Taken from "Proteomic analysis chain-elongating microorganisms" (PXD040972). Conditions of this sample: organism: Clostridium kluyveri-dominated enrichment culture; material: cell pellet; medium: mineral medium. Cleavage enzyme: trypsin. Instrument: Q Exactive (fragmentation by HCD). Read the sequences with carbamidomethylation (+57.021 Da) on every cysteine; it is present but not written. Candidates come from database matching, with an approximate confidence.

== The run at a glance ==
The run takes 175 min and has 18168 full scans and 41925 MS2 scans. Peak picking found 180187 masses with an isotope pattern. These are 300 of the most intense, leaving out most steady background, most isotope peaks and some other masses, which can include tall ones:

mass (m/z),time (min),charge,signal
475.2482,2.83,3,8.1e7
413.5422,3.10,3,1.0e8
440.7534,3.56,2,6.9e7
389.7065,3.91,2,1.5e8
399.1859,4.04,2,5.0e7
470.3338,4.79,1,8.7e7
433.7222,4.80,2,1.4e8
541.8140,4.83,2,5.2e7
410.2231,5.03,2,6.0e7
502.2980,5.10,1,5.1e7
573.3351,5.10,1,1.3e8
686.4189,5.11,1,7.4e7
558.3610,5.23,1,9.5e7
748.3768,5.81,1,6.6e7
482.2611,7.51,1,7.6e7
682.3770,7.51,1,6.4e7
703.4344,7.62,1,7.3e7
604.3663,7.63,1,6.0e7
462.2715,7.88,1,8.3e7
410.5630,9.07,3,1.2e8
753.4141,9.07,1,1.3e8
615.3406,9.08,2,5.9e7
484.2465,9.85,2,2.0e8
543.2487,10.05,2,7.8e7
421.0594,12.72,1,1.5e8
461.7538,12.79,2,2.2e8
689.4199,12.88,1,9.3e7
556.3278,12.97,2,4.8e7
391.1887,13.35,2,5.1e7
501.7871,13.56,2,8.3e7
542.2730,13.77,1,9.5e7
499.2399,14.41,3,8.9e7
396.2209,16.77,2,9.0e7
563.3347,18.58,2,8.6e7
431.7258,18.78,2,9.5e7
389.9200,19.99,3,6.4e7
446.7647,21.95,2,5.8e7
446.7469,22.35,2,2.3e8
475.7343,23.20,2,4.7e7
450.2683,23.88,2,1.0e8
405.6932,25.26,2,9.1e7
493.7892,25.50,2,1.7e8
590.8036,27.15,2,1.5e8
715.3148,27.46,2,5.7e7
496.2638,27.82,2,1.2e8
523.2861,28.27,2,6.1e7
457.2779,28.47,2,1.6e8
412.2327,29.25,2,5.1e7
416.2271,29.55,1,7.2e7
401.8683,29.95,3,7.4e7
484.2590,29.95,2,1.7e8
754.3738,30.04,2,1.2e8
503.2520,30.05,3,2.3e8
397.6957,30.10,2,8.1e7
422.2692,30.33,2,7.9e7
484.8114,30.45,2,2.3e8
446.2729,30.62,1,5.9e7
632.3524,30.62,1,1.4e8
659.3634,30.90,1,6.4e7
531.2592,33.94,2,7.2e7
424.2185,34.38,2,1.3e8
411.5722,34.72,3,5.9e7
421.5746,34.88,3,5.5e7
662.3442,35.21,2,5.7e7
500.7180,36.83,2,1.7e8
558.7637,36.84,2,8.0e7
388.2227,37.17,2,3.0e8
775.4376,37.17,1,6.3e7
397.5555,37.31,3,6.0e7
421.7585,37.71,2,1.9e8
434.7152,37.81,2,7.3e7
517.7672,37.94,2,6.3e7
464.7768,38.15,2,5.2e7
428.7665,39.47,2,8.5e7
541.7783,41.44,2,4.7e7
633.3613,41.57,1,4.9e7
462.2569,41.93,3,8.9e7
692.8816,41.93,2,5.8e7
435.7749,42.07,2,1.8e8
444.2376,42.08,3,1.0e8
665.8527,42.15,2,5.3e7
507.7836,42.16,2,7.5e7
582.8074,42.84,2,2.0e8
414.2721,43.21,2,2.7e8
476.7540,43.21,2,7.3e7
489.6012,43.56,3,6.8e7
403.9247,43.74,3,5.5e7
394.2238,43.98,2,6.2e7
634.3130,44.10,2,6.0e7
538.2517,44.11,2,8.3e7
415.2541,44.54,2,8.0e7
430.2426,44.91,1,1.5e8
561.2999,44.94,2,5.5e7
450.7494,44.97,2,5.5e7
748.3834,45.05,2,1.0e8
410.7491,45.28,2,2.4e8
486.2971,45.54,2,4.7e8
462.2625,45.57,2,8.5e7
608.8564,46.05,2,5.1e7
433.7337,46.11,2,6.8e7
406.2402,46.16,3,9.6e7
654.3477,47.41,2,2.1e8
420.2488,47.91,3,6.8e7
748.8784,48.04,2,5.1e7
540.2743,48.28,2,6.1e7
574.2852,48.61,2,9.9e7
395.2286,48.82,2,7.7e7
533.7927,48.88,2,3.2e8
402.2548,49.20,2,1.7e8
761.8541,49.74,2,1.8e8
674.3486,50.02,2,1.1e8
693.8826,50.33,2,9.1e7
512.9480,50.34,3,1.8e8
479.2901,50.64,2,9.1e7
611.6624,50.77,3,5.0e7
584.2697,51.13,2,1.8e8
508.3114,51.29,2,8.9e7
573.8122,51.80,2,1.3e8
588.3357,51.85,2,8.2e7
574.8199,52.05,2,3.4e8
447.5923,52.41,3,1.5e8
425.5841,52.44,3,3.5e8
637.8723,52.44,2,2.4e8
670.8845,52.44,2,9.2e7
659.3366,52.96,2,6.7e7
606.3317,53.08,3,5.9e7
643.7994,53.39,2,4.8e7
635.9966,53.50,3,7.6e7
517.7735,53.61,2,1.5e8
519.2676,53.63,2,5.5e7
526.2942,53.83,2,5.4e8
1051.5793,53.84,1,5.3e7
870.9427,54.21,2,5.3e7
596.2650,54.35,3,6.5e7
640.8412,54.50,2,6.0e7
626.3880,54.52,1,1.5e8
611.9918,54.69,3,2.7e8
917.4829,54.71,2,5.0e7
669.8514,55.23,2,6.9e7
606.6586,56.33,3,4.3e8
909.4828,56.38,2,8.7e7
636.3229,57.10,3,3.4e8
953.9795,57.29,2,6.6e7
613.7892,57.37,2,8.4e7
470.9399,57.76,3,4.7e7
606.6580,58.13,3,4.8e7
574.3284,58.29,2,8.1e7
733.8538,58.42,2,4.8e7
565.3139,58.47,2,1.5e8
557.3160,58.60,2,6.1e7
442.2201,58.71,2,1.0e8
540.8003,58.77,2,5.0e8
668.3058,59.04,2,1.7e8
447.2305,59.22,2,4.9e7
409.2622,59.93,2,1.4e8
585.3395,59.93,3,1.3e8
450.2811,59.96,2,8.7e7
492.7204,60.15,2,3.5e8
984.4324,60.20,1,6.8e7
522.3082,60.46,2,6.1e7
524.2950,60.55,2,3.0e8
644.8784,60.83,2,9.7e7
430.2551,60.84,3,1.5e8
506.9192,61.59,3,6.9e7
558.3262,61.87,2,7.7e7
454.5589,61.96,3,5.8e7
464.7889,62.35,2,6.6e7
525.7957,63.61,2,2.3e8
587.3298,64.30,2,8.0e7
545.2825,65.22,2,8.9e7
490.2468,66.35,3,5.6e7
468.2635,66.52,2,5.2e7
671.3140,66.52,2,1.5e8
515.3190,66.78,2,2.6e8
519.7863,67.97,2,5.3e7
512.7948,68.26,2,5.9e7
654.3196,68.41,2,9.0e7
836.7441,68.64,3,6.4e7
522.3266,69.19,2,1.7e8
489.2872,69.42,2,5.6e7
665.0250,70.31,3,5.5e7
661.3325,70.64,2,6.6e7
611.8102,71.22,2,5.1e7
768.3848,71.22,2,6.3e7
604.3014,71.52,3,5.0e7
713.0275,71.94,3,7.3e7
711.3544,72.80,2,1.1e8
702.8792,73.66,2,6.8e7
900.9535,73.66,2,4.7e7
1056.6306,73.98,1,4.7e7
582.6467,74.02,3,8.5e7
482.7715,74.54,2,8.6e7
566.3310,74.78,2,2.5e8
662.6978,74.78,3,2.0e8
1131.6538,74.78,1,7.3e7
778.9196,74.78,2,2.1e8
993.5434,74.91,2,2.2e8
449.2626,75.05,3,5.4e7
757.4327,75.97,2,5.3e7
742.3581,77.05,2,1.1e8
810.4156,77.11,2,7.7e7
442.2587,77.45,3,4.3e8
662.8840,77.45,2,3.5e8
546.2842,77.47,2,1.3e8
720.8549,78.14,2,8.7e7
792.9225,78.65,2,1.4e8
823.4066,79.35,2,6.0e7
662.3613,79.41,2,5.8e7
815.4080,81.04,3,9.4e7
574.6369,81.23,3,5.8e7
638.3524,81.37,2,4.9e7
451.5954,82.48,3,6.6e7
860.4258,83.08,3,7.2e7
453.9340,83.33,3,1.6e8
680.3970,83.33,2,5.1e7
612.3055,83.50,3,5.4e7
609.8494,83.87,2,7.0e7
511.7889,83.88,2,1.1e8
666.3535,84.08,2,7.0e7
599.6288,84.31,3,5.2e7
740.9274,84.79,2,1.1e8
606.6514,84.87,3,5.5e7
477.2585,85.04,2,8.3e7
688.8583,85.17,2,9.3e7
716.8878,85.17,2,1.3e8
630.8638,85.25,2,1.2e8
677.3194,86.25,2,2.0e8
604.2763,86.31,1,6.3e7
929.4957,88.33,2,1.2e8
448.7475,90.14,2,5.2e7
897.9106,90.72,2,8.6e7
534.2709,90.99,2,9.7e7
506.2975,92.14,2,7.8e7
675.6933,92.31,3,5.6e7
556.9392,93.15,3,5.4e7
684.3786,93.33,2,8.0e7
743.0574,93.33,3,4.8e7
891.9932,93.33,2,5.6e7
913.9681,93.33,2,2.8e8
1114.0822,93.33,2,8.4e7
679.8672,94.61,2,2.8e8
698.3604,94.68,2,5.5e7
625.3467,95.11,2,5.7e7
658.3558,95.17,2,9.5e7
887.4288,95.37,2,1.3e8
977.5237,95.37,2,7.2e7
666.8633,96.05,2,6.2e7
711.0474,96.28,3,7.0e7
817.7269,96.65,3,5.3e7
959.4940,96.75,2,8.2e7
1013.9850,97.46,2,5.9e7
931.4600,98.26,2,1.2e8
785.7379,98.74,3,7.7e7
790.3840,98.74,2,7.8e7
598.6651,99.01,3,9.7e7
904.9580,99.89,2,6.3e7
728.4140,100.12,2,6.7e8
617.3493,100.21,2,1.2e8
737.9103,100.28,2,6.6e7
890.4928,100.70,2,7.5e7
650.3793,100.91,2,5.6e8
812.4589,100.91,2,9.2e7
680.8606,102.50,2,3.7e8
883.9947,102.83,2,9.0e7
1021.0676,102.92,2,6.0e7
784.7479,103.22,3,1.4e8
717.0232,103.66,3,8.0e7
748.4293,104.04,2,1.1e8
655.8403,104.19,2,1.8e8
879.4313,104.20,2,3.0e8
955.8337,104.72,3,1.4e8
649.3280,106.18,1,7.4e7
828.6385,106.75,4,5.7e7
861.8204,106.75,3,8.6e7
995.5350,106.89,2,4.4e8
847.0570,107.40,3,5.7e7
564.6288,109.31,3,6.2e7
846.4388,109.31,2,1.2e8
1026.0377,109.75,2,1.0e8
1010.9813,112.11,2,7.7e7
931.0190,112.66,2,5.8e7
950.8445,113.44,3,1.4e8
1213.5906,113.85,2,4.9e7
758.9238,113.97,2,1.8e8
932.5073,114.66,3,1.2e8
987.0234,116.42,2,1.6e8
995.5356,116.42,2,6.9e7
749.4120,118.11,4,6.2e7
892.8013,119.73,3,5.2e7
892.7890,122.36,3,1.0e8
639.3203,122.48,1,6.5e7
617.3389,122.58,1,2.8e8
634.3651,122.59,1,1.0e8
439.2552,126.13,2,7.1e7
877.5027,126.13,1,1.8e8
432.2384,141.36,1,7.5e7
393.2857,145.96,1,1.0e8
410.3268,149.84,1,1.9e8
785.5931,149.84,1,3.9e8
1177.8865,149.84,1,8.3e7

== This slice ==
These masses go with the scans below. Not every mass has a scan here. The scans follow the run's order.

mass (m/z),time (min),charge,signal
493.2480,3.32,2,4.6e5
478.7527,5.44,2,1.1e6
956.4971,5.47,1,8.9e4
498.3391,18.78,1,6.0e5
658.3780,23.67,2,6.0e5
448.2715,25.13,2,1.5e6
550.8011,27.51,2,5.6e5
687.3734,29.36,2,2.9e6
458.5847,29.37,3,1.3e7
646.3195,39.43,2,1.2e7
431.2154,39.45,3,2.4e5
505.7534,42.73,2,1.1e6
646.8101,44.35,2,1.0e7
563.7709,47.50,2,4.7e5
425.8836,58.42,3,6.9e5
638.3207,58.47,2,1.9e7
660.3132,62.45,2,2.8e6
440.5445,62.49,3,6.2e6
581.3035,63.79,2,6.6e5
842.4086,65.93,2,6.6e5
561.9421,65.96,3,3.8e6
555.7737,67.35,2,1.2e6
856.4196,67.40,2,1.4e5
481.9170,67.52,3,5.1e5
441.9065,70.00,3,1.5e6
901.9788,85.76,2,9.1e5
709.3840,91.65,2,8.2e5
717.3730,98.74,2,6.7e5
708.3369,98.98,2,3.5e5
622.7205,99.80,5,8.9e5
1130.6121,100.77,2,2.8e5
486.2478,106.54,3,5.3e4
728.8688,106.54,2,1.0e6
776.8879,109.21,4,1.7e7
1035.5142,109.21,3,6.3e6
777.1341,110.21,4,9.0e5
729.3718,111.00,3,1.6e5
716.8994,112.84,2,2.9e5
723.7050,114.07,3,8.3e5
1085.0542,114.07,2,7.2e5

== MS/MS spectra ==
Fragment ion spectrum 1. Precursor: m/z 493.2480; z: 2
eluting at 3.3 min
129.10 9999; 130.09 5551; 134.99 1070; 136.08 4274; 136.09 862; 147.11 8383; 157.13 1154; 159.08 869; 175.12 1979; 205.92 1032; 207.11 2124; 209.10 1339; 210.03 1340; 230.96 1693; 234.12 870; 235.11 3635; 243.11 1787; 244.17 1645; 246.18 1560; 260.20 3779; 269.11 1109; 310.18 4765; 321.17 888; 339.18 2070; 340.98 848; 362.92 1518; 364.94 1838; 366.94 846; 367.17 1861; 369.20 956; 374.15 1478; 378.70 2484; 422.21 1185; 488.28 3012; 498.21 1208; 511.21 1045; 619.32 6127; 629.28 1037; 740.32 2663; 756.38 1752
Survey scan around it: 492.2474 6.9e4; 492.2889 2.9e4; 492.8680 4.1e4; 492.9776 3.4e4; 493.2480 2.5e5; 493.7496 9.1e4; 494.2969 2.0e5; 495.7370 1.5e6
Peptide call: ASAHMGGQVK - 99%
Fragment matches: 129.10 y1-H2O | 130.09 y1-NH3 | 147.11 y1 | 159.08 b2 | 243.11 internal GGQ | 246.18 y2 | 339.18 a4 | 367.17 b4 | 374.15 internal MGGQ | 378.70 y7++ | 488.28 y5 | 498.21 b5 | 619.32 y6 | 740.32 b8 | 756.38 y7

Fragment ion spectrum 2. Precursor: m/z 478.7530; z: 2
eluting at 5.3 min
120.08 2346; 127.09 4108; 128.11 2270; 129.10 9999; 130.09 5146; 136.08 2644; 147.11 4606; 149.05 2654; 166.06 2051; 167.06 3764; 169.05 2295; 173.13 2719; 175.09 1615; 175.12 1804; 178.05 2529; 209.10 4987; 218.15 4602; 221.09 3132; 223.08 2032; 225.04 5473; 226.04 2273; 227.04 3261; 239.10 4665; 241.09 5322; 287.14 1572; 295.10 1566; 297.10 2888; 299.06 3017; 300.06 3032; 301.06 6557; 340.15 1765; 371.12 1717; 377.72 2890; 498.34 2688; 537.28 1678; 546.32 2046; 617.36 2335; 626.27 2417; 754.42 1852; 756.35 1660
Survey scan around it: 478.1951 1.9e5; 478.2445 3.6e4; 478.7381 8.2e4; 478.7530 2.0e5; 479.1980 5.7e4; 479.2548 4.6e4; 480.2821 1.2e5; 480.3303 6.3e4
Peptide call: AMHATNIAK - 99%
Fragment matches: 129.10 y1-H2O | 130.09 y1-NH3 | 147.11 y1 | 175.09 a2 | 218.15 y2 | 287.14 internal ATN | 340.15 b3 | 377.72 y7++ | 546.32 y5 | 617.36 y6 | 626.27 b6 | 754.42 y7

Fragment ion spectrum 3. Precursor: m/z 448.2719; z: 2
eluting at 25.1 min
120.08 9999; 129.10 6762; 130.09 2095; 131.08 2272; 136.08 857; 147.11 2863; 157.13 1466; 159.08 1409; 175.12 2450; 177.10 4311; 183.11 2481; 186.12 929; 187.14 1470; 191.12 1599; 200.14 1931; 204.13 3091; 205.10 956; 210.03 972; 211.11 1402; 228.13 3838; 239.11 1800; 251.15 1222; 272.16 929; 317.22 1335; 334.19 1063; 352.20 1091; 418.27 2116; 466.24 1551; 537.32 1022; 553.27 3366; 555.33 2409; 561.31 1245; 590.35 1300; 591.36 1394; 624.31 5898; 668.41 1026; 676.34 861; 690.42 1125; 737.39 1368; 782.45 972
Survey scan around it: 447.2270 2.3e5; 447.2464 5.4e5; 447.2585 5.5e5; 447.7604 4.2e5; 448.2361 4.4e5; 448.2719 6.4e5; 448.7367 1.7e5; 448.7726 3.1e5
Peptide call: LNIHTIGK - 99%
Fragment matches: 129.10 y1-H2O | 130.09 y1-NH3 | 147.11 y1 | 186.12 y2-H2O | 200.14 a2 | 204.13 y2 | 211.11 b2-NH3 | 228.13 b2 | 272.16 internal TIG | 317.22 y3 | 334.19 internal IHT-H2O | 352.20 internal IHT | 418.27 y4 | 466.24 internal NIHT | 537.32 y5-H2O | 555.33 y5 | 561.31 b5-H2O | 668.41 y6 | 782.45 y7

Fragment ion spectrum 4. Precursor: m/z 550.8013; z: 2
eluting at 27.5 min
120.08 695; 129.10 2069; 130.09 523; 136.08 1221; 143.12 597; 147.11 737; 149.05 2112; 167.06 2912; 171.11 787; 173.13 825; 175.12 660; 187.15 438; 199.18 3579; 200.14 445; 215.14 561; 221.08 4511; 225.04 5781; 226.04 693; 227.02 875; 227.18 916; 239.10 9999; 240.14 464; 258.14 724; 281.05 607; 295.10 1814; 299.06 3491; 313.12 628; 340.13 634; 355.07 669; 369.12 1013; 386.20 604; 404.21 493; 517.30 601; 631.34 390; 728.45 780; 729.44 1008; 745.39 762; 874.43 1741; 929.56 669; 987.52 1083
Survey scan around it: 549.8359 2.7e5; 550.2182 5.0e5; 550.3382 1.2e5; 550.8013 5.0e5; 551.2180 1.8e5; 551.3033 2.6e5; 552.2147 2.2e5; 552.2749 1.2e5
Peptide call: ILENNLQEK - 99%
Fragment matches: 129.10 y1-H2O | 130.09 y1-NH3 | 147.11 y1 | 199.18 a2 | 227.18 b2 | 258.14 y2-H2O | 386.20 y3-H2O | 404.21 y3 | 517.30 y4 | 631.34 y5 | 745.39 y6 | 874.43 y7 | 987.52 y8

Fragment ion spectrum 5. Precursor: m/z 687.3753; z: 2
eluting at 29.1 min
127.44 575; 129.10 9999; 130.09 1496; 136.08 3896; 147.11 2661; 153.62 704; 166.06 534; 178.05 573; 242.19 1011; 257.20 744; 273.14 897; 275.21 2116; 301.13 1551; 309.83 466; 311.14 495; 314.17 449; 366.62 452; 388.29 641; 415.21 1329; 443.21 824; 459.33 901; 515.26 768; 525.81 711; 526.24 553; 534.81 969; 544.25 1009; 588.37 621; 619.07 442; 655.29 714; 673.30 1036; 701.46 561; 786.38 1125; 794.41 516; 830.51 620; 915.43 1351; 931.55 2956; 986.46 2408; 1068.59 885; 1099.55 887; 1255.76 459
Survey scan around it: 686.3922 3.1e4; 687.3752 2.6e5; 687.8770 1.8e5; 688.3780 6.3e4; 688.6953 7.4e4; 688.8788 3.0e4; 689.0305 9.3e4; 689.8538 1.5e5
Peptide call: AAYHTEIEALKK - 99%
Fragment matches: 129.10 y1-H2O | 130.09 y1-NH3 | 136.08 immonium Y | 147.11 y1 | 242.19 internal LK | 257.20 y2-H2O | 273.14 internal YH-CO | 275.21 y2 | 301.13 internal YH | 314.17 internal IEA | 388.29 y3 | 415.21 a4 | 443.21 b4 | 459.33 y4 | 525.81 y9-H2O++ | 526.24 b5-H2O | 534.81 y9++ | 544.25 b5 | 588.37 y5 | 655.29 b6-H2O | 673.30 b6 | 701.46 y6 | 786.38 b7 | 830.51 y7 | 915.43 b8 | 931.55 y8 | 986.46 b9 | 1068.59 y9 | 1099.55 b10

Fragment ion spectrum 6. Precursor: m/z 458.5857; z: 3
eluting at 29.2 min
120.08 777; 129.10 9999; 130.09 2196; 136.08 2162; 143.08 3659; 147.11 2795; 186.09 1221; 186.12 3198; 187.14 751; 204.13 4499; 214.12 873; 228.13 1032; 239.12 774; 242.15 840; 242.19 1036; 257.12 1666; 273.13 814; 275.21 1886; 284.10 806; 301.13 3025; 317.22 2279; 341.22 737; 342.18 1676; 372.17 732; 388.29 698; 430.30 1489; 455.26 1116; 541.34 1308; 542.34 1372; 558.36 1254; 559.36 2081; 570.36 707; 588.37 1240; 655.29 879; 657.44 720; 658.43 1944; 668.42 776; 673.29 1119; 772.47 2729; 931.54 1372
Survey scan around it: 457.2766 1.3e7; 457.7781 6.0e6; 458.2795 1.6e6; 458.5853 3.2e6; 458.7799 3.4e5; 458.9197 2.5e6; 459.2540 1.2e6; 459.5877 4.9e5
The same neutral mass as scan 5, at another charge and at about the same time. The peaks in common include that scan's b6, y1, y2, y3, y5 and y8.
Peptide call: AAYHTEIEALKK - 99%
Fragment matches: 129.10 y1-H2O | 130.09 y1-NH3 | 136.08 immonium Y | 143.08 b2 | 147.11 y1 | 275.21 y2 | 372.17 internal AYH | 388.29 y3 | 570.36 y5-H2O | 588.37 y5 | 655.29 b6-H2O | 673.29 b6 | 931.54 y8
Further peaks fit a co-eluting peptide: AANVQLIGK [z=2] - 204.13 y2 | 257.12 b3 | 317.22 y3 | 430.30 y4 | 558.36 y5

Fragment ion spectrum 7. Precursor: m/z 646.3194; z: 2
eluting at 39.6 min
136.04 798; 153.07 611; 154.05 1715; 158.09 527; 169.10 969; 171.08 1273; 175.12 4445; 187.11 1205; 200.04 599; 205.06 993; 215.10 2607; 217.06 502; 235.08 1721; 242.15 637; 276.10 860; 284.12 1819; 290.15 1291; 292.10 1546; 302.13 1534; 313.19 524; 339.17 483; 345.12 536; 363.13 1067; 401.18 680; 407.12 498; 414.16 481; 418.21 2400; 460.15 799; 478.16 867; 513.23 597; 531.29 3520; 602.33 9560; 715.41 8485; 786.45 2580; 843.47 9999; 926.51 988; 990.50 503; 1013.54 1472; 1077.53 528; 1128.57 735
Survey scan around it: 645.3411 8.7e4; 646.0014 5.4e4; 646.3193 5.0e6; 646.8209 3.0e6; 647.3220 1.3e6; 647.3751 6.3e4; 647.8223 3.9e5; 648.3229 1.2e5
Peptide call: VDSM(+15.99)GAIALQDR - 99%
Fragment matches: 158.09 y1-NH3 | 175.12 y1 | 187.11 a2 | 205.06 internal M(+15.99)G | 215.10 b2 | 217.06 internal SM(+15.99)-H2O | 235.08 internal SM(+15.99) | 242.15 internal LQ | 276.10 internal M(+15.99)GA | 284.12 b3-H2O | 290.15 y2 | 292.10 internal SM(+15.99)G | 302.13 b3 | 313.19 internal ALQ | 363.13 internal SM(+15.99)GA | 401.18 y3-NH3 | 407.12 internal DSM(+15.99)G | 418.21 y3 | 513.23 b6-CH4SO | 531.29 y4 | 602.33 y5 | 715.41 y6 | 786.45 y7 | 843.47 y8 | 926.51 y9-CH4SO | 990.50 y9 | 1013.54 y10-CH4SO | 1077.53 y10 | 1128.57 y11-CH4SO

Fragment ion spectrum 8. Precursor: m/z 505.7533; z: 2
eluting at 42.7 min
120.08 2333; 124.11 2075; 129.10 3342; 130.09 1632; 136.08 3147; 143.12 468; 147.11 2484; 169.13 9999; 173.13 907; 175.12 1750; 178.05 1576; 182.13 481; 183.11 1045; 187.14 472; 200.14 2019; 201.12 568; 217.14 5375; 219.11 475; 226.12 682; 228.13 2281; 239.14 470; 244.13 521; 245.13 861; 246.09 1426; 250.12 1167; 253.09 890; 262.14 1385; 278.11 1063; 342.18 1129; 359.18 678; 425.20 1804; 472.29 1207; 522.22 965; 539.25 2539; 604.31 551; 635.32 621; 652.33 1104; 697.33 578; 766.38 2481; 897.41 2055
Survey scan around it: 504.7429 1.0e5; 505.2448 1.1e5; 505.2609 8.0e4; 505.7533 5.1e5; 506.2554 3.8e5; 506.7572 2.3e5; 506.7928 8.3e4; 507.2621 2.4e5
Peptide call: IMNINYDK - 99%
Fragment matches: 129.10 y1-H2O | 130.09 y1-NH3 | 136.08 immonium Y | 147.11 y1 | 200.14 internal NI-CO | 217.14 a2 | 228.13 internal NI | 244.13 y2-H2O | 245.13 b2 | 246.09 internal MN | 250.12 internal NY-CO | 262.14 y2 | 278.11 internal NY | 342.18 internal NIN | 359.18 b3 | 425.20 y3 | 522.22 y4-NH3 | 539.25 y4 | 652.33 y5 | 766.38 y6 | 897.41 y7

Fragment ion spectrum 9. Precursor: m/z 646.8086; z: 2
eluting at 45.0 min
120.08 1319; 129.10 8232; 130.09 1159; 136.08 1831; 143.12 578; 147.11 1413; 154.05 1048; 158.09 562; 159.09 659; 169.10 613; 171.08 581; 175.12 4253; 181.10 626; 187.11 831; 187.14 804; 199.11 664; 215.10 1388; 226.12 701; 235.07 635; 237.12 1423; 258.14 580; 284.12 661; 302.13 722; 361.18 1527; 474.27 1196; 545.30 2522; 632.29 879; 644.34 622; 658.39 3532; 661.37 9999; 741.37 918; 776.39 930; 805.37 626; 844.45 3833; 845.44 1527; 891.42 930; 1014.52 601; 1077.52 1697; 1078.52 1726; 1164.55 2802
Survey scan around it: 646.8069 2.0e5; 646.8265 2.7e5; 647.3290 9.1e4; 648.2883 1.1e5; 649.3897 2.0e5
Relative to scan 7, this peptide measures about 0.98 Da heavier. Shared peaks include scan 7's b2, b3 and y1. Moved by the same mass: that scan's y8 to 844.45, y10 to 1078.52.
Peptide call: VDSM(+15.99)GAIALQ(+0.98)DR - 55%
Fragment matches: 158.09 y1-NH3 | 175.12 y1 | 187.11 a2 | 215.10 b2 | 284.12 b3-H2O | 302.13 b3 | 844.45 y8 | 1014.52 y10-CH4SO | 1078.52 y10

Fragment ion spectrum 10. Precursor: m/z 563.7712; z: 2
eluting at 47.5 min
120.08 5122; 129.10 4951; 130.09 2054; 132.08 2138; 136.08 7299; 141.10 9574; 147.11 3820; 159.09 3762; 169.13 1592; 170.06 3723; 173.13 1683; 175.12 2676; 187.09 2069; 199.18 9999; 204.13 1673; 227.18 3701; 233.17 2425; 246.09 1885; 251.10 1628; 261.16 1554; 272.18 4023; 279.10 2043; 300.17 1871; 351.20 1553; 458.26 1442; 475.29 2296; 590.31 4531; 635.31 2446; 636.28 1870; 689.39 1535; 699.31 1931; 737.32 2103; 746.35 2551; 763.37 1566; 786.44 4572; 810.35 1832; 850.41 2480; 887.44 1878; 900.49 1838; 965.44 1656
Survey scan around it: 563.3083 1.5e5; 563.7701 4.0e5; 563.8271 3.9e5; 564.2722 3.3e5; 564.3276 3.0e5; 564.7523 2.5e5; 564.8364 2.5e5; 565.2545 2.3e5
Peptide call: IWQSNM(+15.99)FGK - 98%
Fragment matches: 120.08 immonium F | 129.10 y1-H2O | 130.09 y1-NH3 | 147.11 y1 | 159.09 immonium W | 204.13 y2 | 272.18 a2 | 300.17 b2 | 351.20 y3 | 635.31 y6-CH4SO | 699.31 y6 | 763.37 y7-CH4SO | 810.35 y7-NH3

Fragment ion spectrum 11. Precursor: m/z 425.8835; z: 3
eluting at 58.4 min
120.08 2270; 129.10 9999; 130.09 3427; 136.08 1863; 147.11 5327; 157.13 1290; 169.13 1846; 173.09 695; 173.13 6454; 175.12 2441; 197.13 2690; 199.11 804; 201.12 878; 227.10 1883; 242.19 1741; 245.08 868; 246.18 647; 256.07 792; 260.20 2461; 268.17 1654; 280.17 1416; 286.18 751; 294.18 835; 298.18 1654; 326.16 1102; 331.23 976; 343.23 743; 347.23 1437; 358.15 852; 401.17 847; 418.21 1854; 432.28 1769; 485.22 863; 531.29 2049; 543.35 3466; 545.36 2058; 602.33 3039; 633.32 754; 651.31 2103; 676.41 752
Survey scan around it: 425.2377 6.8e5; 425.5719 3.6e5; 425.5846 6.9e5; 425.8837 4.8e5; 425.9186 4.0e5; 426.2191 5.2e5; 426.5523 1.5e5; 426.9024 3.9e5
Relative to scan 7, this peptide measures about 16.00 Da lighter. Recurring here: scan 7's y1, y3, y4 and y5.
Peptide call: VDSMGAIALQDR - 90%
Fragment matches: 175.12 y1 | 401.17 y3-NH3 | 418.21 y3 | 531.29 y4 | 602.33 y5

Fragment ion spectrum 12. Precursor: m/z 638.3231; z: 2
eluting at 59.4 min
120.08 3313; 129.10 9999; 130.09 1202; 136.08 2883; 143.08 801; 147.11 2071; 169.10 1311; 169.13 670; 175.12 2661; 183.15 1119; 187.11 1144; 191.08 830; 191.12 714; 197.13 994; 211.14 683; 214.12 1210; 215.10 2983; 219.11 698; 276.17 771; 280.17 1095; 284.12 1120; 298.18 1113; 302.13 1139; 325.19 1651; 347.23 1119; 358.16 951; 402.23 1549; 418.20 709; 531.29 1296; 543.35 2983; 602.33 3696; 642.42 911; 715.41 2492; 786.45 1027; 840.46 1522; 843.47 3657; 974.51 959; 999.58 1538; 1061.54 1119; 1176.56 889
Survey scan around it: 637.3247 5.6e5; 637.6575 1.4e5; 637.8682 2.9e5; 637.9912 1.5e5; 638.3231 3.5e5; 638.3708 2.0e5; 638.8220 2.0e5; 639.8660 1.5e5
Same neutral mass as scan 11, in a different charge state. Shared peaks include that scan's y1, y3, y4 and y5.
Peptide call: VDSMGAIALQDR - 99%
Fragment matches: 175.12 y1 | 187.11 a2 | 215.10 b2 | 284.12 b3-H2O | 302.13 b3 | 418.20 y3 | 531.29 y4 | 602.33 y5 | 715.41 y6 | 786.45 y7 | 843.47 y8 | 974.51 y9 | 1061.54 y10 | 1176.56 y11

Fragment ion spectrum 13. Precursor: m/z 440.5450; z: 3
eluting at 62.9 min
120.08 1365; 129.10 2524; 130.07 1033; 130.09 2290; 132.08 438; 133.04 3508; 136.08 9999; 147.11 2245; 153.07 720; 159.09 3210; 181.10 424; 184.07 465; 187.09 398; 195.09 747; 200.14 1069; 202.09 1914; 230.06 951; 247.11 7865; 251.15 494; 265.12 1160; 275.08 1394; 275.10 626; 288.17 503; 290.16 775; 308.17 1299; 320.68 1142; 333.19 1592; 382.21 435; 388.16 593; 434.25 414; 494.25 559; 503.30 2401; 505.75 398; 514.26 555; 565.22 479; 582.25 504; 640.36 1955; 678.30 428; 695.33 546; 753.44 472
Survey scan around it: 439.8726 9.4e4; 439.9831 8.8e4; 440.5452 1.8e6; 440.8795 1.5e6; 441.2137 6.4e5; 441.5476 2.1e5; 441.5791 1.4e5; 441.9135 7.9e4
Peptide call: EYCNLHGLWK - 99%
Fragment matches: 129.10 y1-H2O | 130.09 y1-NH3 | 133.04 immonium C(cam) | 136.08 immonium Y | 147.11 y1 | 159.09 immonium W | 195.09 internal HG | 251.15 internal LH | 265.12 a2 | 275.08 internal CN | 275.10 b2-H2O | 308.17 internal LHG | 320.68 y5++ | 333.19 y2 | 388.16 internal CNL | 434.25 y7++ | 494.25 internal HGLW | 503.30 y4 | 505.75 y8-NH3++ | 514.26 y8++ | 640.36 y5 | 753.44 y6

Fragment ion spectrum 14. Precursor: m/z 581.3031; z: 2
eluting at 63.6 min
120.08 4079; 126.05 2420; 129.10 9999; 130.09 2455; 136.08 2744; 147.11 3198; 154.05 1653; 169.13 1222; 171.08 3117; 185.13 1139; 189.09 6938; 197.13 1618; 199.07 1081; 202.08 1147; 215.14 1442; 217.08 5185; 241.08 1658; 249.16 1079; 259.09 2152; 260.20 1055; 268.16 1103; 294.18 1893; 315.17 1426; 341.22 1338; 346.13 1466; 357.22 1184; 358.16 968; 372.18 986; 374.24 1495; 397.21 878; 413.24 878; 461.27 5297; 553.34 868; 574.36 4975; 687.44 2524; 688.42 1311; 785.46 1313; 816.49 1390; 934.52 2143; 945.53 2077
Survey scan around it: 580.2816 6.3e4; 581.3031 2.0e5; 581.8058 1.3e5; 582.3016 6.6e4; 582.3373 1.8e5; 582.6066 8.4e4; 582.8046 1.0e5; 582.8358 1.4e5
Peptide call: SEEEILSNLK - 99%
Fragment matches: 129.10 y1-H2O | 130.09 y1-NH3 | 147.11 y1 | 189.09 a2 | 199.07 b2-H2O | 202.08 internal SN | 217.08 b2 | 241.08 internal EE-H2O | 259.09 internal EE | 260.20 y2 | 315.17 internal LSN | 346.13 b3 | 357.22 y3-NH3 | 372.18 internal EEI | 374.24 y3 | 461.27 y4 | 574.36 y5 | 687.44 y6 | 816.49 y7 | 945.53 y8

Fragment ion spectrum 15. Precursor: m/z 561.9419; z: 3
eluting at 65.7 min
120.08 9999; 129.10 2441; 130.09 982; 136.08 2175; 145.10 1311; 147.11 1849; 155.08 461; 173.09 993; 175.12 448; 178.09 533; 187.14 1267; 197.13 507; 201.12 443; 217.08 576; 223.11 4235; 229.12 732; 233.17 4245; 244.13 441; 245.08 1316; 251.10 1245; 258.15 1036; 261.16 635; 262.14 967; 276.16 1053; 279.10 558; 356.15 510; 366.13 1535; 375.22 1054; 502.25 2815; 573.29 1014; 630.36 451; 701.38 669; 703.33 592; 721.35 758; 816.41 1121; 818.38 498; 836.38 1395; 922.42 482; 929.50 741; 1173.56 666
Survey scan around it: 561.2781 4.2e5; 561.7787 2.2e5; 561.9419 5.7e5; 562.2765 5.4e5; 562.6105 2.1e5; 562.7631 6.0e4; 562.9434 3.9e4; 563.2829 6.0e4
Peptide call: FISYDEIDKAPEEK - 99%
Fragment matches: 120.08 immonium F | 129.10 y1-H2O | 130.09 y1-NH3 | 136.08 immonium Y | 147.11 y1 | 201.12 internal IS | 217.08 internal DE-CO | 223.11 internal SY-CO | 229.12 internal ID | 233.17 a2 | 244.13 internal DK | 245.08 internal DE | 251.10 internal SY | 258.15 y2-H2O | 261.16 b2 | 276.16 y2 | 279.10 internal YD | 356.15 internal PEE | 366.13 internal SYD | 502.25 y4 | 573.29 y5 | 701.38 y6 | 703.33 y12-H2O++ | 816.41 y7 | 929.50 y8 | 1173.56 y10

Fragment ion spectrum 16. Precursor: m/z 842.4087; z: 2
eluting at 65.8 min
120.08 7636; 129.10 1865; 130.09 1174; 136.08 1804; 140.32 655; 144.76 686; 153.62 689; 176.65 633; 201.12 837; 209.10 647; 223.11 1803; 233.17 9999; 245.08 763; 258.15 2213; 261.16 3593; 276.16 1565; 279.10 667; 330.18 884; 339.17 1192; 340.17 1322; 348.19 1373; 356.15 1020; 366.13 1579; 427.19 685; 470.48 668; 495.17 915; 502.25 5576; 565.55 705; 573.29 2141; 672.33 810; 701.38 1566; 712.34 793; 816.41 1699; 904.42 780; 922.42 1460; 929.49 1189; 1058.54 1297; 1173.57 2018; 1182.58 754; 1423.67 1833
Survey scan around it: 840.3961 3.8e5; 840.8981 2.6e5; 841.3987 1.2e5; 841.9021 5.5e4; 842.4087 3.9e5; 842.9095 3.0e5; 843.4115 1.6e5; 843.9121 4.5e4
The same neutral mass as scan 15, at another charge and at about the same time. Shared peaks include that scan's b2, y2, y4, y5, y6, y7, y8 and y10.
Peptide call: FISYDEIDKAPEEK - 99%
Fragment matches: 120.08 immonium F | 129.10 y1-H2O | 130.09 y1-NH3 | 136.08 immonium Y | 201.12 internal IS | 233.17 a2 | 245.08 internal DE | 258.15 y2-H2O | 261.16 b2 | 276.16 y2 | 279.10 internal YD | 330.18 b3-H2O | 348.19 b3 | 356.15 internal PEE | 366.13 internal SYD | 495.17 internal SYDE | 502.25 y4 | 573.29 y5 | 701.38 y6 | 712.34 y12++ | 816.41 y7 | 929.49 y8 | 1058.54 y9 | 1173.57 y10 | 1182.58 b10 | 1423.67 y12

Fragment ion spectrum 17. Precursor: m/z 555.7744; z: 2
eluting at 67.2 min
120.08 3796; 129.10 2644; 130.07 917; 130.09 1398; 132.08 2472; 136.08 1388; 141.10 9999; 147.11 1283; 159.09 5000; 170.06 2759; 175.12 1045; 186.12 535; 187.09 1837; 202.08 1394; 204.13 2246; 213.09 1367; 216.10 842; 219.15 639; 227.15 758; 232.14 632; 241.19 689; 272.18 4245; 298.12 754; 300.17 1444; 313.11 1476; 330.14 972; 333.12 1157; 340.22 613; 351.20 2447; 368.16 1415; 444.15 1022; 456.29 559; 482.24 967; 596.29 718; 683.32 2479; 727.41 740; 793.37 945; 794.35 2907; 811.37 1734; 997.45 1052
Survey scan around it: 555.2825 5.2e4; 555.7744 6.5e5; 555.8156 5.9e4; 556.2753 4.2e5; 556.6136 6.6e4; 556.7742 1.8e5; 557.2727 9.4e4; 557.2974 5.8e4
Relative to scan 10, this peptide measures about 15.99 Da lighter. Recurring here: scan 10's b2, y1, y2 and y3. Moved by the same mass: scan 10's y6 to 683.32.
Peptide call: IWQSNMFGK - 99%
Fragment matches: 120.08 immonium F | 129.10 y1-H2O | 130.09 y1-NH3 | 147.11 y1 | 159.09 immonium W | 186.12 y2-H2O | 202.08 internal SN | 204.13 y2 | 216.10 internal QS | 272.18 a2 | 300.17 b2 | 330.14 internal QSN | 333.12 internal SNM | 351.20 y3 | 482.24 y4 | 596.29 y5 | 683.32 y6 | 793.37 y7-H2O | 794.35 y7-NH3 | 811.37 y7 | 997.45 y8

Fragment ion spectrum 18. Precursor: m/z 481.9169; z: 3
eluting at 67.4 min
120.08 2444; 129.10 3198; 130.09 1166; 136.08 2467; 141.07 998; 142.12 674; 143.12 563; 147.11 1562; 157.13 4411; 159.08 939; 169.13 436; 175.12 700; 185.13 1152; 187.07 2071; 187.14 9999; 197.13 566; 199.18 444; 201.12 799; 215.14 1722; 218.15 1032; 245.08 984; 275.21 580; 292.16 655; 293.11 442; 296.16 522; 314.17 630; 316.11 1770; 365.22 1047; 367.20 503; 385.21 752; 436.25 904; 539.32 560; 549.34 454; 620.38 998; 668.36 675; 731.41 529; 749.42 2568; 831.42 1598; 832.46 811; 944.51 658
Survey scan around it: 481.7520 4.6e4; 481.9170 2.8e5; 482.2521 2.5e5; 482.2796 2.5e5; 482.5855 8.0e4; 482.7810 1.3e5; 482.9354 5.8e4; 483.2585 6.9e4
Peptide call: AIADEIYETYKK - 99%
Fragment matches: 129.10 y1-H2O | 130.09 y1-NH3 | 136.08 immonium Y | 147.11 y1 | 157.13 a2 | 185.13 b2 | 275.21 y2 | 316.11 internal ADE | 539.32 y4 | 668.36 y5 | 831.42 y6 | 944.51 y7

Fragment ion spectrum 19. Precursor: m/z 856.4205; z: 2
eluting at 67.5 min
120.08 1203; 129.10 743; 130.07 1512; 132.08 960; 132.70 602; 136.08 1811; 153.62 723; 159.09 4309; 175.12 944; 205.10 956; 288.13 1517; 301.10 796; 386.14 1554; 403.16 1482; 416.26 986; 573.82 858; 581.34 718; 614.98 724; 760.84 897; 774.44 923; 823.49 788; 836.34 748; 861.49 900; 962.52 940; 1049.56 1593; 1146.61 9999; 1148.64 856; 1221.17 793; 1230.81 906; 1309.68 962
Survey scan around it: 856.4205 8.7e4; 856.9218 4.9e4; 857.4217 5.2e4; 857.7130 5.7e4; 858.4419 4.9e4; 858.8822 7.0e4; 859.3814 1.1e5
Peptide call: WTDYPSTSSTAVIQR - 99%
Fragment matches: 136.08 immonium Y | 159.09 immonium W | 175.12 y1 | 288.13 b2 | 403.16 b3 | 416.26 y3 | 573.82 y11++ | 774.44 y7 | 861.49 y8 | 962.52 y9 | 1049.56 y10 | 1146.61 y11 | 1309.68 y12

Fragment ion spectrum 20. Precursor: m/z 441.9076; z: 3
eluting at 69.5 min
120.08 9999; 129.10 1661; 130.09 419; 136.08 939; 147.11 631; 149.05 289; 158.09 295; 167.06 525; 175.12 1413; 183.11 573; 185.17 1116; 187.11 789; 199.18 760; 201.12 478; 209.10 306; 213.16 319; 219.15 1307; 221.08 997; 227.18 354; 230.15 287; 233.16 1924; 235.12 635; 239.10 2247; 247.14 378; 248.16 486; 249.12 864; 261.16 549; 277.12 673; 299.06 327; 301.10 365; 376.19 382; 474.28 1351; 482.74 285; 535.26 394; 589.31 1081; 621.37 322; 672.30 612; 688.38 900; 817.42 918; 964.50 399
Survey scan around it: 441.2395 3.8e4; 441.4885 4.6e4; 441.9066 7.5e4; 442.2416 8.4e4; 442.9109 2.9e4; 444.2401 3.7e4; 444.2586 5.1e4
Peptide call: FLVFEVN(+0.98)GNKR - 99%
Fragment matches: 120.08 immonium F | 158.09 y1-NH3 | 175.12 y1 | 185.17 internal LV-CO | 213.16 internal LV | 219.15 internal VF-CO | 233.16 a2 | 247.14 internal VF | 249.12 internal FE-CO | 261.16 b2 | 277.12 internal FE | 474.28 y4 | 482.74 y8++ | 589.31 y5 | 688.38 y6 | 817.42 y7 | 964.50 y8

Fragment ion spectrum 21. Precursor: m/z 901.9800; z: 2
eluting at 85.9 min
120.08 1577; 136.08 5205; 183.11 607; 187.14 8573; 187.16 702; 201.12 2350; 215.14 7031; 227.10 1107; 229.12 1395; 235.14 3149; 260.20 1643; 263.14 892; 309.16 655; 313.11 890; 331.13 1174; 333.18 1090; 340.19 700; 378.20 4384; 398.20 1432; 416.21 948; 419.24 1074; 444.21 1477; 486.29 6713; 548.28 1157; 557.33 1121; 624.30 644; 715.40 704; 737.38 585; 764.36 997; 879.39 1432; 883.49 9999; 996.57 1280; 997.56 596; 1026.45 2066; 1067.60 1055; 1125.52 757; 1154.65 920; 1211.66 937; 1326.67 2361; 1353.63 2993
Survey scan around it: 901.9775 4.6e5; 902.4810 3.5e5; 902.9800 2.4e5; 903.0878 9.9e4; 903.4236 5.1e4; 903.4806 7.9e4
Peptide call: no peptide assigned

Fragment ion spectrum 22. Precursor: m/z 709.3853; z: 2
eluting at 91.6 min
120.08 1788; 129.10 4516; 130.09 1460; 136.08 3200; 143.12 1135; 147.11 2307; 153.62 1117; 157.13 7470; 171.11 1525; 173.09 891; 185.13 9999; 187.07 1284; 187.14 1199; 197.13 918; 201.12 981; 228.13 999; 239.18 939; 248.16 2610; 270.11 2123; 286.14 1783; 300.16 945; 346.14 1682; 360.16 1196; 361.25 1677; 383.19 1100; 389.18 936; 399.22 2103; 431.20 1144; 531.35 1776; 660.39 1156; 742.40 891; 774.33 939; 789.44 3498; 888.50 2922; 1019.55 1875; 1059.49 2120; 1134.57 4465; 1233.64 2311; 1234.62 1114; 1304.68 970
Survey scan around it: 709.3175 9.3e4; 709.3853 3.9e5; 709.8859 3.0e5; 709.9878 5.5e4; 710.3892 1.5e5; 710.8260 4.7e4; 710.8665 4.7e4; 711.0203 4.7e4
Peptide call: IAVDMVEEGLITK - 99%
Fragment matches: 129.10 y1-H2O | 130.09 y1-NH3 | 143.12 internal AV-CO | 147.11 y1 | 157.13 a2 | 171.11 internal AV | 185.13 b2 | 187.07 internal EG | 248.16 y2 | 286.14 internal AVD | 300.16 internal EGL | 346.14 internal VDM | 360.16 internal MVE | 361.25 y3 | 399.22 b4 | 531.35 y5 | 660.39 y6 | 789.44 y7 | 888.50 y8 | 1019.55 y9 | 1134.57 y10 | 1233.64 y11 | 1304.68 y12

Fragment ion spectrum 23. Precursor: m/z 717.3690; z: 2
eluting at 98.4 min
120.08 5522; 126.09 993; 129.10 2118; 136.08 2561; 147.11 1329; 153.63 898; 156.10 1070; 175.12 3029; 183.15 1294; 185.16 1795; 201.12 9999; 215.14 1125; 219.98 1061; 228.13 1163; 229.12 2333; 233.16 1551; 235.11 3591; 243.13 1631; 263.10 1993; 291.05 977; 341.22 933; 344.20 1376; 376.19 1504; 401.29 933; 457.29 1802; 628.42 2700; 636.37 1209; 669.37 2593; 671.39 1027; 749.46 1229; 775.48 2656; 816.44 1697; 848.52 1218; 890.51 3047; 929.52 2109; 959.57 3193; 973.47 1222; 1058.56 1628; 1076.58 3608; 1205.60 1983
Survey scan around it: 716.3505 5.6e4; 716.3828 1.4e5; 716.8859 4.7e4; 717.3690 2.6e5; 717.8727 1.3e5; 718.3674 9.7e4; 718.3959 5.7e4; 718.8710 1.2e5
Peptide call: DIEGEDFGAVIIR - 95%
Fragment matches: 120.08 immonium F | 175.12 y1 | 201.12 a2 | 215.14 internal IE-CO | 228.13 internal GAV | 229.12 b2 | 235.11 internal DF-CO | 243.13 internal IE | 263.10 internal DF | 341.22 internal GAVI | 401.29 y3 | 628.42 y6 | 775.48 y7 | 890.51 y8 | 1058.56 y10-H2O | 1076.58 y10 | 1205.60 y11

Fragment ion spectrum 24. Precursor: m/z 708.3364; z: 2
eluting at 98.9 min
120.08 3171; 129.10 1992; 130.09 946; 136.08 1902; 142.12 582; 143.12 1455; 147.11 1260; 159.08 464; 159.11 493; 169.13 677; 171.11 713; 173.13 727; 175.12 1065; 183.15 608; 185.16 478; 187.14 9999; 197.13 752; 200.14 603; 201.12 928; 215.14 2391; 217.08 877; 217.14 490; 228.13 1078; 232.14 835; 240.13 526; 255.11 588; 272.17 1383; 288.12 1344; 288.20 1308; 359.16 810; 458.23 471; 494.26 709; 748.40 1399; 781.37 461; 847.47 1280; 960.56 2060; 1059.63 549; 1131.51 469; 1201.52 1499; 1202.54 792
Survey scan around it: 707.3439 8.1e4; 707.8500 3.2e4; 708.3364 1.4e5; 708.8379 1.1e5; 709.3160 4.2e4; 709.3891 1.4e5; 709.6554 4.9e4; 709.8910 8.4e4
Peptide call: TIASDFTDAFAEK - 75%
Fragment matches: 120.08 immonium F | 129.10 y1-H2O | 130.09 y1-NH3 | 147.11 y1 | 159.08 internal AS | 187.14 a2 | 197.13 b2-H2O | 215.14 b2 | 217.08 internal TD | 288.12 internal TDA | 494.26 y4 | 781.37 y7 | 1201.52 y11

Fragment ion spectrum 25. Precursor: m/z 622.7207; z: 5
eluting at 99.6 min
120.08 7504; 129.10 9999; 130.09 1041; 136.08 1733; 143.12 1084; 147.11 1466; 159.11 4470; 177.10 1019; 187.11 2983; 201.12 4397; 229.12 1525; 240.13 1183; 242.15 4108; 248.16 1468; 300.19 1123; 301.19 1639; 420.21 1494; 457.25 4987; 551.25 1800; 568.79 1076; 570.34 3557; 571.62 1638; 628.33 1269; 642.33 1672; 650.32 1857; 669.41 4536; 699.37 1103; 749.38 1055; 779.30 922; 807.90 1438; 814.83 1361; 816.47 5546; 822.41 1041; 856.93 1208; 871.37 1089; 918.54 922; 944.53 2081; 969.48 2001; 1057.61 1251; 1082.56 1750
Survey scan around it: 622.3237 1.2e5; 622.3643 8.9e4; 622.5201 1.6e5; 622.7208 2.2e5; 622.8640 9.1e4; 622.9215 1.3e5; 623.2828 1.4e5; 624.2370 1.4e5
Peptide call: GEKPLDGRPGEFLPPEDFEKIEEHLTK picked at isotope +2 - 60%
Fragment matches: 120.08 immonium F | 129.10 y1-H2O | 130.09 y1-NH3 | 147.11 y1 | 248.16 y2 | 568.79 b11++ | 642.33 b12++ | 807.90 y13++

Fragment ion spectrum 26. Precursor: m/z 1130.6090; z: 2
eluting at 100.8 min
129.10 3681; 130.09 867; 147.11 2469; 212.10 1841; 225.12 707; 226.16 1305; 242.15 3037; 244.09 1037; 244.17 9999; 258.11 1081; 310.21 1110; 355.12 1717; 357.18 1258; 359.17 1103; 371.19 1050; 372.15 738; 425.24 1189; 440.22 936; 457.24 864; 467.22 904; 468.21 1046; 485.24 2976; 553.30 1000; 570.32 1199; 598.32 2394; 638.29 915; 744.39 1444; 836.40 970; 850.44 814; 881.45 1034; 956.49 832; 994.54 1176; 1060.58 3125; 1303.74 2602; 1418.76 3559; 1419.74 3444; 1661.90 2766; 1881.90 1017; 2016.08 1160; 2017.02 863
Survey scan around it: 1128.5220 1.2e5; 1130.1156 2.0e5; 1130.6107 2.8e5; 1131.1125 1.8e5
Peptide call: IQENLPNFPIVLHGASAVDPK picked at isotope +1 - 99%
Fragment matches: 129.10 y1-H2O | 130.09 y1-NH3 | 147.11 y1 | 212.10 internal PN | 225.12 b2-NH3 | 226.16 y2-H2O | 242.15 b2 | 244.09 internal EN | 244.17 y2 | 258.11 internal QE | 310.21 internal PIV | 357.18 internal ENL | 359.17 internal PNF | 371.19 b3 | 372.15 internal QEN | 457.24 a4 | 467.22 b4-H2O | 468.21 b4-NH3 | 485.24 b4 | 570.32 a5 | 598.32 b5 | 744.39 y8 | 881.45 y9 | 956.49 b8 | 994.54 y10 | 1303.74 y13 | 1661.90 y16

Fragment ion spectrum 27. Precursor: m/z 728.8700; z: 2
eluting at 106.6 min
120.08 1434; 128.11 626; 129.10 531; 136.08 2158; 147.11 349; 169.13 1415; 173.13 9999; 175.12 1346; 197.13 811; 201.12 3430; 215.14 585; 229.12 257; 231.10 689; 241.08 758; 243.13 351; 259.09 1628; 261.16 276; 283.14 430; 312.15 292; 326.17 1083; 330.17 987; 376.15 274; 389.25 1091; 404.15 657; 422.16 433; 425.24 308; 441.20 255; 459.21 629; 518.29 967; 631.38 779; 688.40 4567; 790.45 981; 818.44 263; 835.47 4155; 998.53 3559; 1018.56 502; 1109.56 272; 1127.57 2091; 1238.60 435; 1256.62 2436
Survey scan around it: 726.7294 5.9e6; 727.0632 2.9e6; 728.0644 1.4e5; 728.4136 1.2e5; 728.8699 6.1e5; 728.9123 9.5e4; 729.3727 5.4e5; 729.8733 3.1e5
Peptide call: SIEEYFGLETLR - 99%
Fragment matches: 120.08 immonium F | 136.08 immonium Y | 173.13 a2 | 175.12 y1 | 197.13 internal TL-H2O | 201.12 b2 | 215.14 internal TL | 231.10 internal ET | 241.08 internal EE-H2O | 243.13 internal IE | 259.09 internal EE | 312.15 b3-H2O | 330.17 b3 | 389.25 y3 | 404.15 internal EEY-H2O | 422.16 internal EEY | 441.20 b4-H2O | 459.21 b4 | 518.29 y4 | 631.38 y5 | 688.40 y6 | 818.44 y7-NH3 | 835.47 y7 | 998.53 y8 | 1109.56 y9-H2O | 1127.57 y9 | 1238.60 y10-H2O | 1256.62 y10

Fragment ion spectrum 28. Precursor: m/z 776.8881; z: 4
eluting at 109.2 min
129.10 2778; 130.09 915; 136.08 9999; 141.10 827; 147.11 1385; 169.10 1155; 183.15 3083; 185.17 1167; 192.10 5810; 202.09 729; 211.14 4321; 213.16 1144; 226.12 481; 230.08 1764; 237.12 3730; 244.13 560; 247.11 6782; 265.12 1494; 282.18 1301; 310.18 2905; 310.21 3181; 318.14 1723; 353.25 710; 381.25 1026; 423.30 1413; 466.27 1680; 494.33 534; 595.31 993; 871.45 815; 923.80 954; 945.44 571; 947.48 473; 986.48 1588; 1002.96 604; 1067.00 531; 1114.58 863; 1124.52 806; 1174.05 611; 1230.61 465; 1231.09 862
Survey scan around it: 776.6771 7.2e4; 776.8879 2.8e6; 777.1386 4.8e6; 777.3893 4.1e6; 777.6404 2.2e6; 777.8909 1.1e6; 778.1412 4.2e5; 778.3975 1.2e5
Peptide call: YTAPLVLVDKDTSDATDNAKDYIEGVYK - 99%
Fragment matches: 129.10 y1-H2O | 130.09 y1-NH3 | 136.08 immonium Y | 141.10 internal AP-CO | 147.11 y1 | 169.10 internal AP | 183.15 internal PL-CO | 185.17 internal LV-CO | 211.14 internal PL | 213.16 internal LV | 237.12 a2 | 244.13 internal DK | 247.11 b2-H2O | 265.12 b2 | 282.18 internal APL | 310.18 y2 | 310.21 internal PLV | 318.14 b3-H2O | 381.25 internal APLV | 423.30 internal PLVL | 466.27 y4 | 595.31 y5 | 871.45 y7 | 923.80 y25+++ | 945.44 y17++ | 947.48 y26+++ | 986.48 y8 | 1002.96 y18++ | 1067.00 y19++ | 1114.58 y9 | 1124.52 y20++ | 1174.05 y21++

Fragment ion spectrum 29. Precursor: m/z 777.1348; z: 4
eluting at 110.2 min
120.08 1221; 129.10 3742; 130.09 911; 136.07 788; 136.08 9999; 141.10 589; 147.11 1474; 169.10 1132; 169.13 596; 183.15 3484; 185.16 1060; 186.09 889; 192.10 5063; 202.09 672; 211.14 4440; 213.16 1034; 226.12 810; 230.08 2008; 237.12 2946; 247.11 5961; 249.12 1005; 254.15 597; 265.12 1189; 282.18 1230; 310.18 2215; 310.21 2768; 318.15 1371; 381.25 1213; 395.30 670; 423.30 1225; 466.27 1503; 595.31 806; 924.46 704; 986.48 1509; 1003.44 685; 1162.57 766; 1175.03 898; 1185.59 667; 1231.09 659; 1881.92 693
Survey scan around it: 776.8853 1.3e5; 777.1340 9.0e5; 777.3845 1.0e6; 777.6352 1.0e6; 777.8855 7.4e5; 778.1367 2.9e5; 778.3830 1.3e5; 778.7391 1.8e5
Against scan 28, the neutral mass is about 0.99 Da heavier. Recurring here: that scan's b2, y1, y2, y4, y5 and y8. Shifted by that mass, divided by the ion's charge: scan 28's y18++ to 1003.44.
Peptide call: YTAPLVLVDKDTSDATDN(+0.98)AKDYIEGVYK - 70%
Fragment matches: 129.10 y1-H2O | 130.09 y1-NH3 | 136.08 immonium Y | 141.10 internal AP-CO | 147.11 y1 | 169.10 internal AP | 183.15 internal PL-CO | 185.16 internal LV-CO | 211.14 internal PL | 213.16 internal LV | 237.12 a2 | 247.11 b2-H2O | 265.12 b2 | 282.18 internal APL | 310.18 y2 | 310.21 internal PLV | 318.15 b3-H2O | 381.25 internal APLV | 423.30 internal PLVL | 466.27 y4 | 595.31 y5 | 986.48 y8 | 1003.44 y18++ | 1231.09 y22++

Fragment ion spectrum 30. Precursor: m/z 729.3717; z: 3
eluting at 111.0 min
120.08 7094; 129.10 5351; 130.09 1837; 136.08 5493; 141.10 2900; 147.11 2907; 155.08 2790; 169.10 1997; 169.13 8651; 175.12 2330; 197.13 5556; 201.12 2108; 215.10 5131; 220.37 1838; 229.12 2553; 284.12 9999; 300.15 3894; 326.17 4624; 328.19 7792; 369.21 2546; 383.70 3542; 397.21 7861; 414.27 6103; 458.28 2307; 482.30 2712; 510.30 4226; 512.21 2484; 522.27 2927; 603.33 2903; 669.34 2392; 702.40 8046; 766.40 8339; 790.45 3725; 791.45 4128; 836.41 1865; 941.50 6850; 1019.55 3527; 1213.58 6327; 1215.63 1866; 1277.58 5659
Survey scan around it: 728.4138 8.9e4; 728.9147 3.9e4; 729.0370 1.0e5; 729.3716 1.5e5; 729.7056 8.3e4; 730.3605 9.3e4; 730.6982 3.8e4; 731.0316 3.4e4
Peptide call: VDLAPGELLPADNNPFLM(+15.99)SR picked at isotope +1 - 90%
Fragment matches: 120.08 immonium F | 175.12 y1 | 215.10 b2 | 284.12 internal PGE | 300.15 internal DLA | 326.17 y5-H2O++ | 328.19 b3 | 383.70 y6++ | 397.21 internal DLAP | 458.28 y4-CH4SO | 510.30 internal PGELL | 512.21 internal PADNN | 522.27 y4 | 669.34 y5 | 702.40 y6-CH4SO | 766.40 y6 | 836.41 y15-H2O++ | 1277.58 y11

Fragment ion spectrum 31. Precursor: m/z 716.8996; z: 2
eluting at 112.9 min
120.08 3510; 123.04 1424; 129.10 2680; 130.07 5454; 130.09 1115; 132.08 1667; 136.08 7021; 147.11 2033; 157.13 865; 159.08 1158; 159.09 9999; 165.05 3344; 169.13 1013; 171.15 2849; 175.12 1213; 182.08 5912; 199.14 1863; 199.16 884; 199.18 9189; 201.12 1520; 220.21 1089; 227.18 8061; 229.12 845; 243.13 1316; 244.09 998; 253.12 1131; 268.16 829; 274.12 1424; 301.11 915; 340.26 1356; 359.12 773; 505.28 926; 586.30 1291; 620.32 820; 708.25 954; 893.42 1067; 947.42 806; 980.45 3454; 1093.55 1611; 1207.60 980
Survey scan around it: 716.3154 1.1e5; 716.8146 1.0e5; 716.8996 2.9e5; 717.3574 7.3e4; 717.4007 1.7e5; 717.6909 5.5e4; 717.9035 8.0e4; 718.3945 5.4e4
Peptide call: LIIISCLDNMIK - 98%
Fragment matches: 129.10 y1-H2O | 130.09 y1-NH3 | 147.11 y1 | 199.18 a2 | 227.18 b2 | 340.26 b3 | 505.28 y4 | 620.32 y5 | 893.42 y7 | 980.45 y8 | 1093.55 y9

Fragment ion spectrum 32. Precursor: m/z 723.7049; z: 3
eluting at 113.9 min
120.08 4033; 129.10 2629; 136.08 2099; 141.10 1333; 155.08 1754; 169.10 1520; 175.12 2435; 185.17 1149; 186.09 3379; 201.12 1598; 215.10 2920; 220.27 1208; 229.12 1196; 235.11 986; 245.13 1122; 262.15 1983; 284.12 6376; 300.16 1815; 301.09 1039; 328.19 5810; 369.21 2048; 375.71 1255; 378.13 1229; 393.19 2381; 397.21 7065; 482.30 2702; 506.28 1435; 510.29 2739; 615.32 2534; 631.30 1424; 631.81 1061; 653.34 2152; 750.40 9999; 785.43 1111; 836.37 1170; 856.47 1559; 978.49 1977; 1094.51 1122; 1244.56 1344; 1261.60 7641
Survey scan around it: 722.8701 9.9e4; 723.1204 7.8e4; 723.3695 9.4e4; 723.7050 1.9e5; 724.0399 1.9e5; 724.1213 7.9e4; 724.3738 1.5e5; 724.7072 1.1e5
Peptide call: VDLAPGELLPADNNPFLMSR - 99%
Fragment matches: 120.08 immonium F | 141.10 internal AP-CO | 155.08 internal PG | 169.10 internal AP | 175.12 y1 | 201.12 internal DL-CO | 215.10 b2 | 229.12 internal DL | 245.13 y2-NH3 | 262.15 y2 | 284.12 internal PGE | 300.16 internal DLA | 328.19 b3 | 375.71 y6++ | 393.19 y3 | 397.21 internal DLAP | 506.28 y4 | 510.29 internal PGELL | 631.30 y11++ | 653.34 y5 | 750.40 y6 | 978.49 y8 | 1244.56 y11-NH3 | 1261.60 y11

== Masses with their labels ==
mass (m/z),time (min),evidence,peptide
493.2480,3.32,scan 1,ASAHMGGQVK
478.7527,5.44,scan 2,AMHATNIAK
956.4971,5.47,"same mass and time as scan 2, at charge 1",AMHATNIAK
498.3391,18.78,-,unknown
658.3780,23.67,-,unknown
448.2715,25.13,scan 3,LNIHTIGK
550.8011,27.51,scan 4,ILENNLQEK
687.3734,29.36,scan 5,AAYHTEIEALKK
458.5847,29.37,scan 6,AAYHTEIEALKK
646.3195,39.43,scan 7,VDSM(+15.99)GAIALQDR
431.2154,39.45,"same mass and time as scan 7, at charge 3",VDSM(+15.99)GAIALQDR
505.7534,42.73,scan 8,IMNINYDK
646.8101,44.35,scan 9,VDSM(+15.99)GAIALQ(+0.98)DR (uncertain)
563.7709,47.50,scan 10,IWQSNM(+15.99)FGK
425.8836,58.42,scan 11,VDSMGAIALQDR
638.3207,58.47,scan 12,VDSMGAIALQDR
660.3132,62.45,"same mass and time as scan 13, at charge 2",EYCNLHGLWK
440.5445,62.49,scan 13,EYCNLHGLWK
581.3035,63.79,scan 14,SEEEILSNLK
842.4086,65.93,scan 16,FISYDEIDKAPEEK
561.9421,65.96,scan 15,FISYDEIDKAPEEK
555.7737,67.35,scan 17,IWQSNMFGK
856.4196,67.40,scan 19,WTDYPSTSSTAVIQR
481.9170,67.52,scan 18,AIADEIYETYKK
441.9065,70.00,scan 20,FLVFEVN(+0.98)GNKR
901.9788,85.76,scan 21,unknown
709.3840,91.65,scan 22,IAVDMVEEGLITK
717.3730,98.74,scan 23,DIEGEDFGAVIIR
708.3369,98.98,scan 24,TIASDFTDAFAEK (uncertain)
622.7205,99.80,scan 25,GEKPLDGRPGEFLPPEDFEKIEEHLTK picked at isotope +2 (uncertain)
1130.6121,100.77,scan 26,IQENLPNFPIVLHGASAVDPK picked at isotope +1
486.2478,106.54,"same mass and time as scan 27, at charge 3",SIEEYFGLETLR
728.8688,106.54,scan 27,SIEEYFGLETLR
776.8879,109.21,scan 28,YTAPLVLVDKDTSDATDNAKDYIEGVYK
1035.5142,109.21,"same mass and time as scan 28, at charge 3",YTAPLVLVDKDTSDATDNAKDYIEGVYK
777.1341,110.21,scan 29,YTAPLVLVDKDTSDATDN(+0.98)AKDYIEGVYK (uncertain)
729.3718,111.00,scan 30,VDLAPGELLPADNNPFLM(+15.99)SR picked at isotope +1
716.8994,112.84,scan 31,LIIISCLDNMIK
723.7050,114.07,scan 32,VDLAPGELLPADNNPFLMSR
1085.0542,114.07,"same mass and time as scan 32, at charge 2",VDLAPGELLPADNNPFLMSR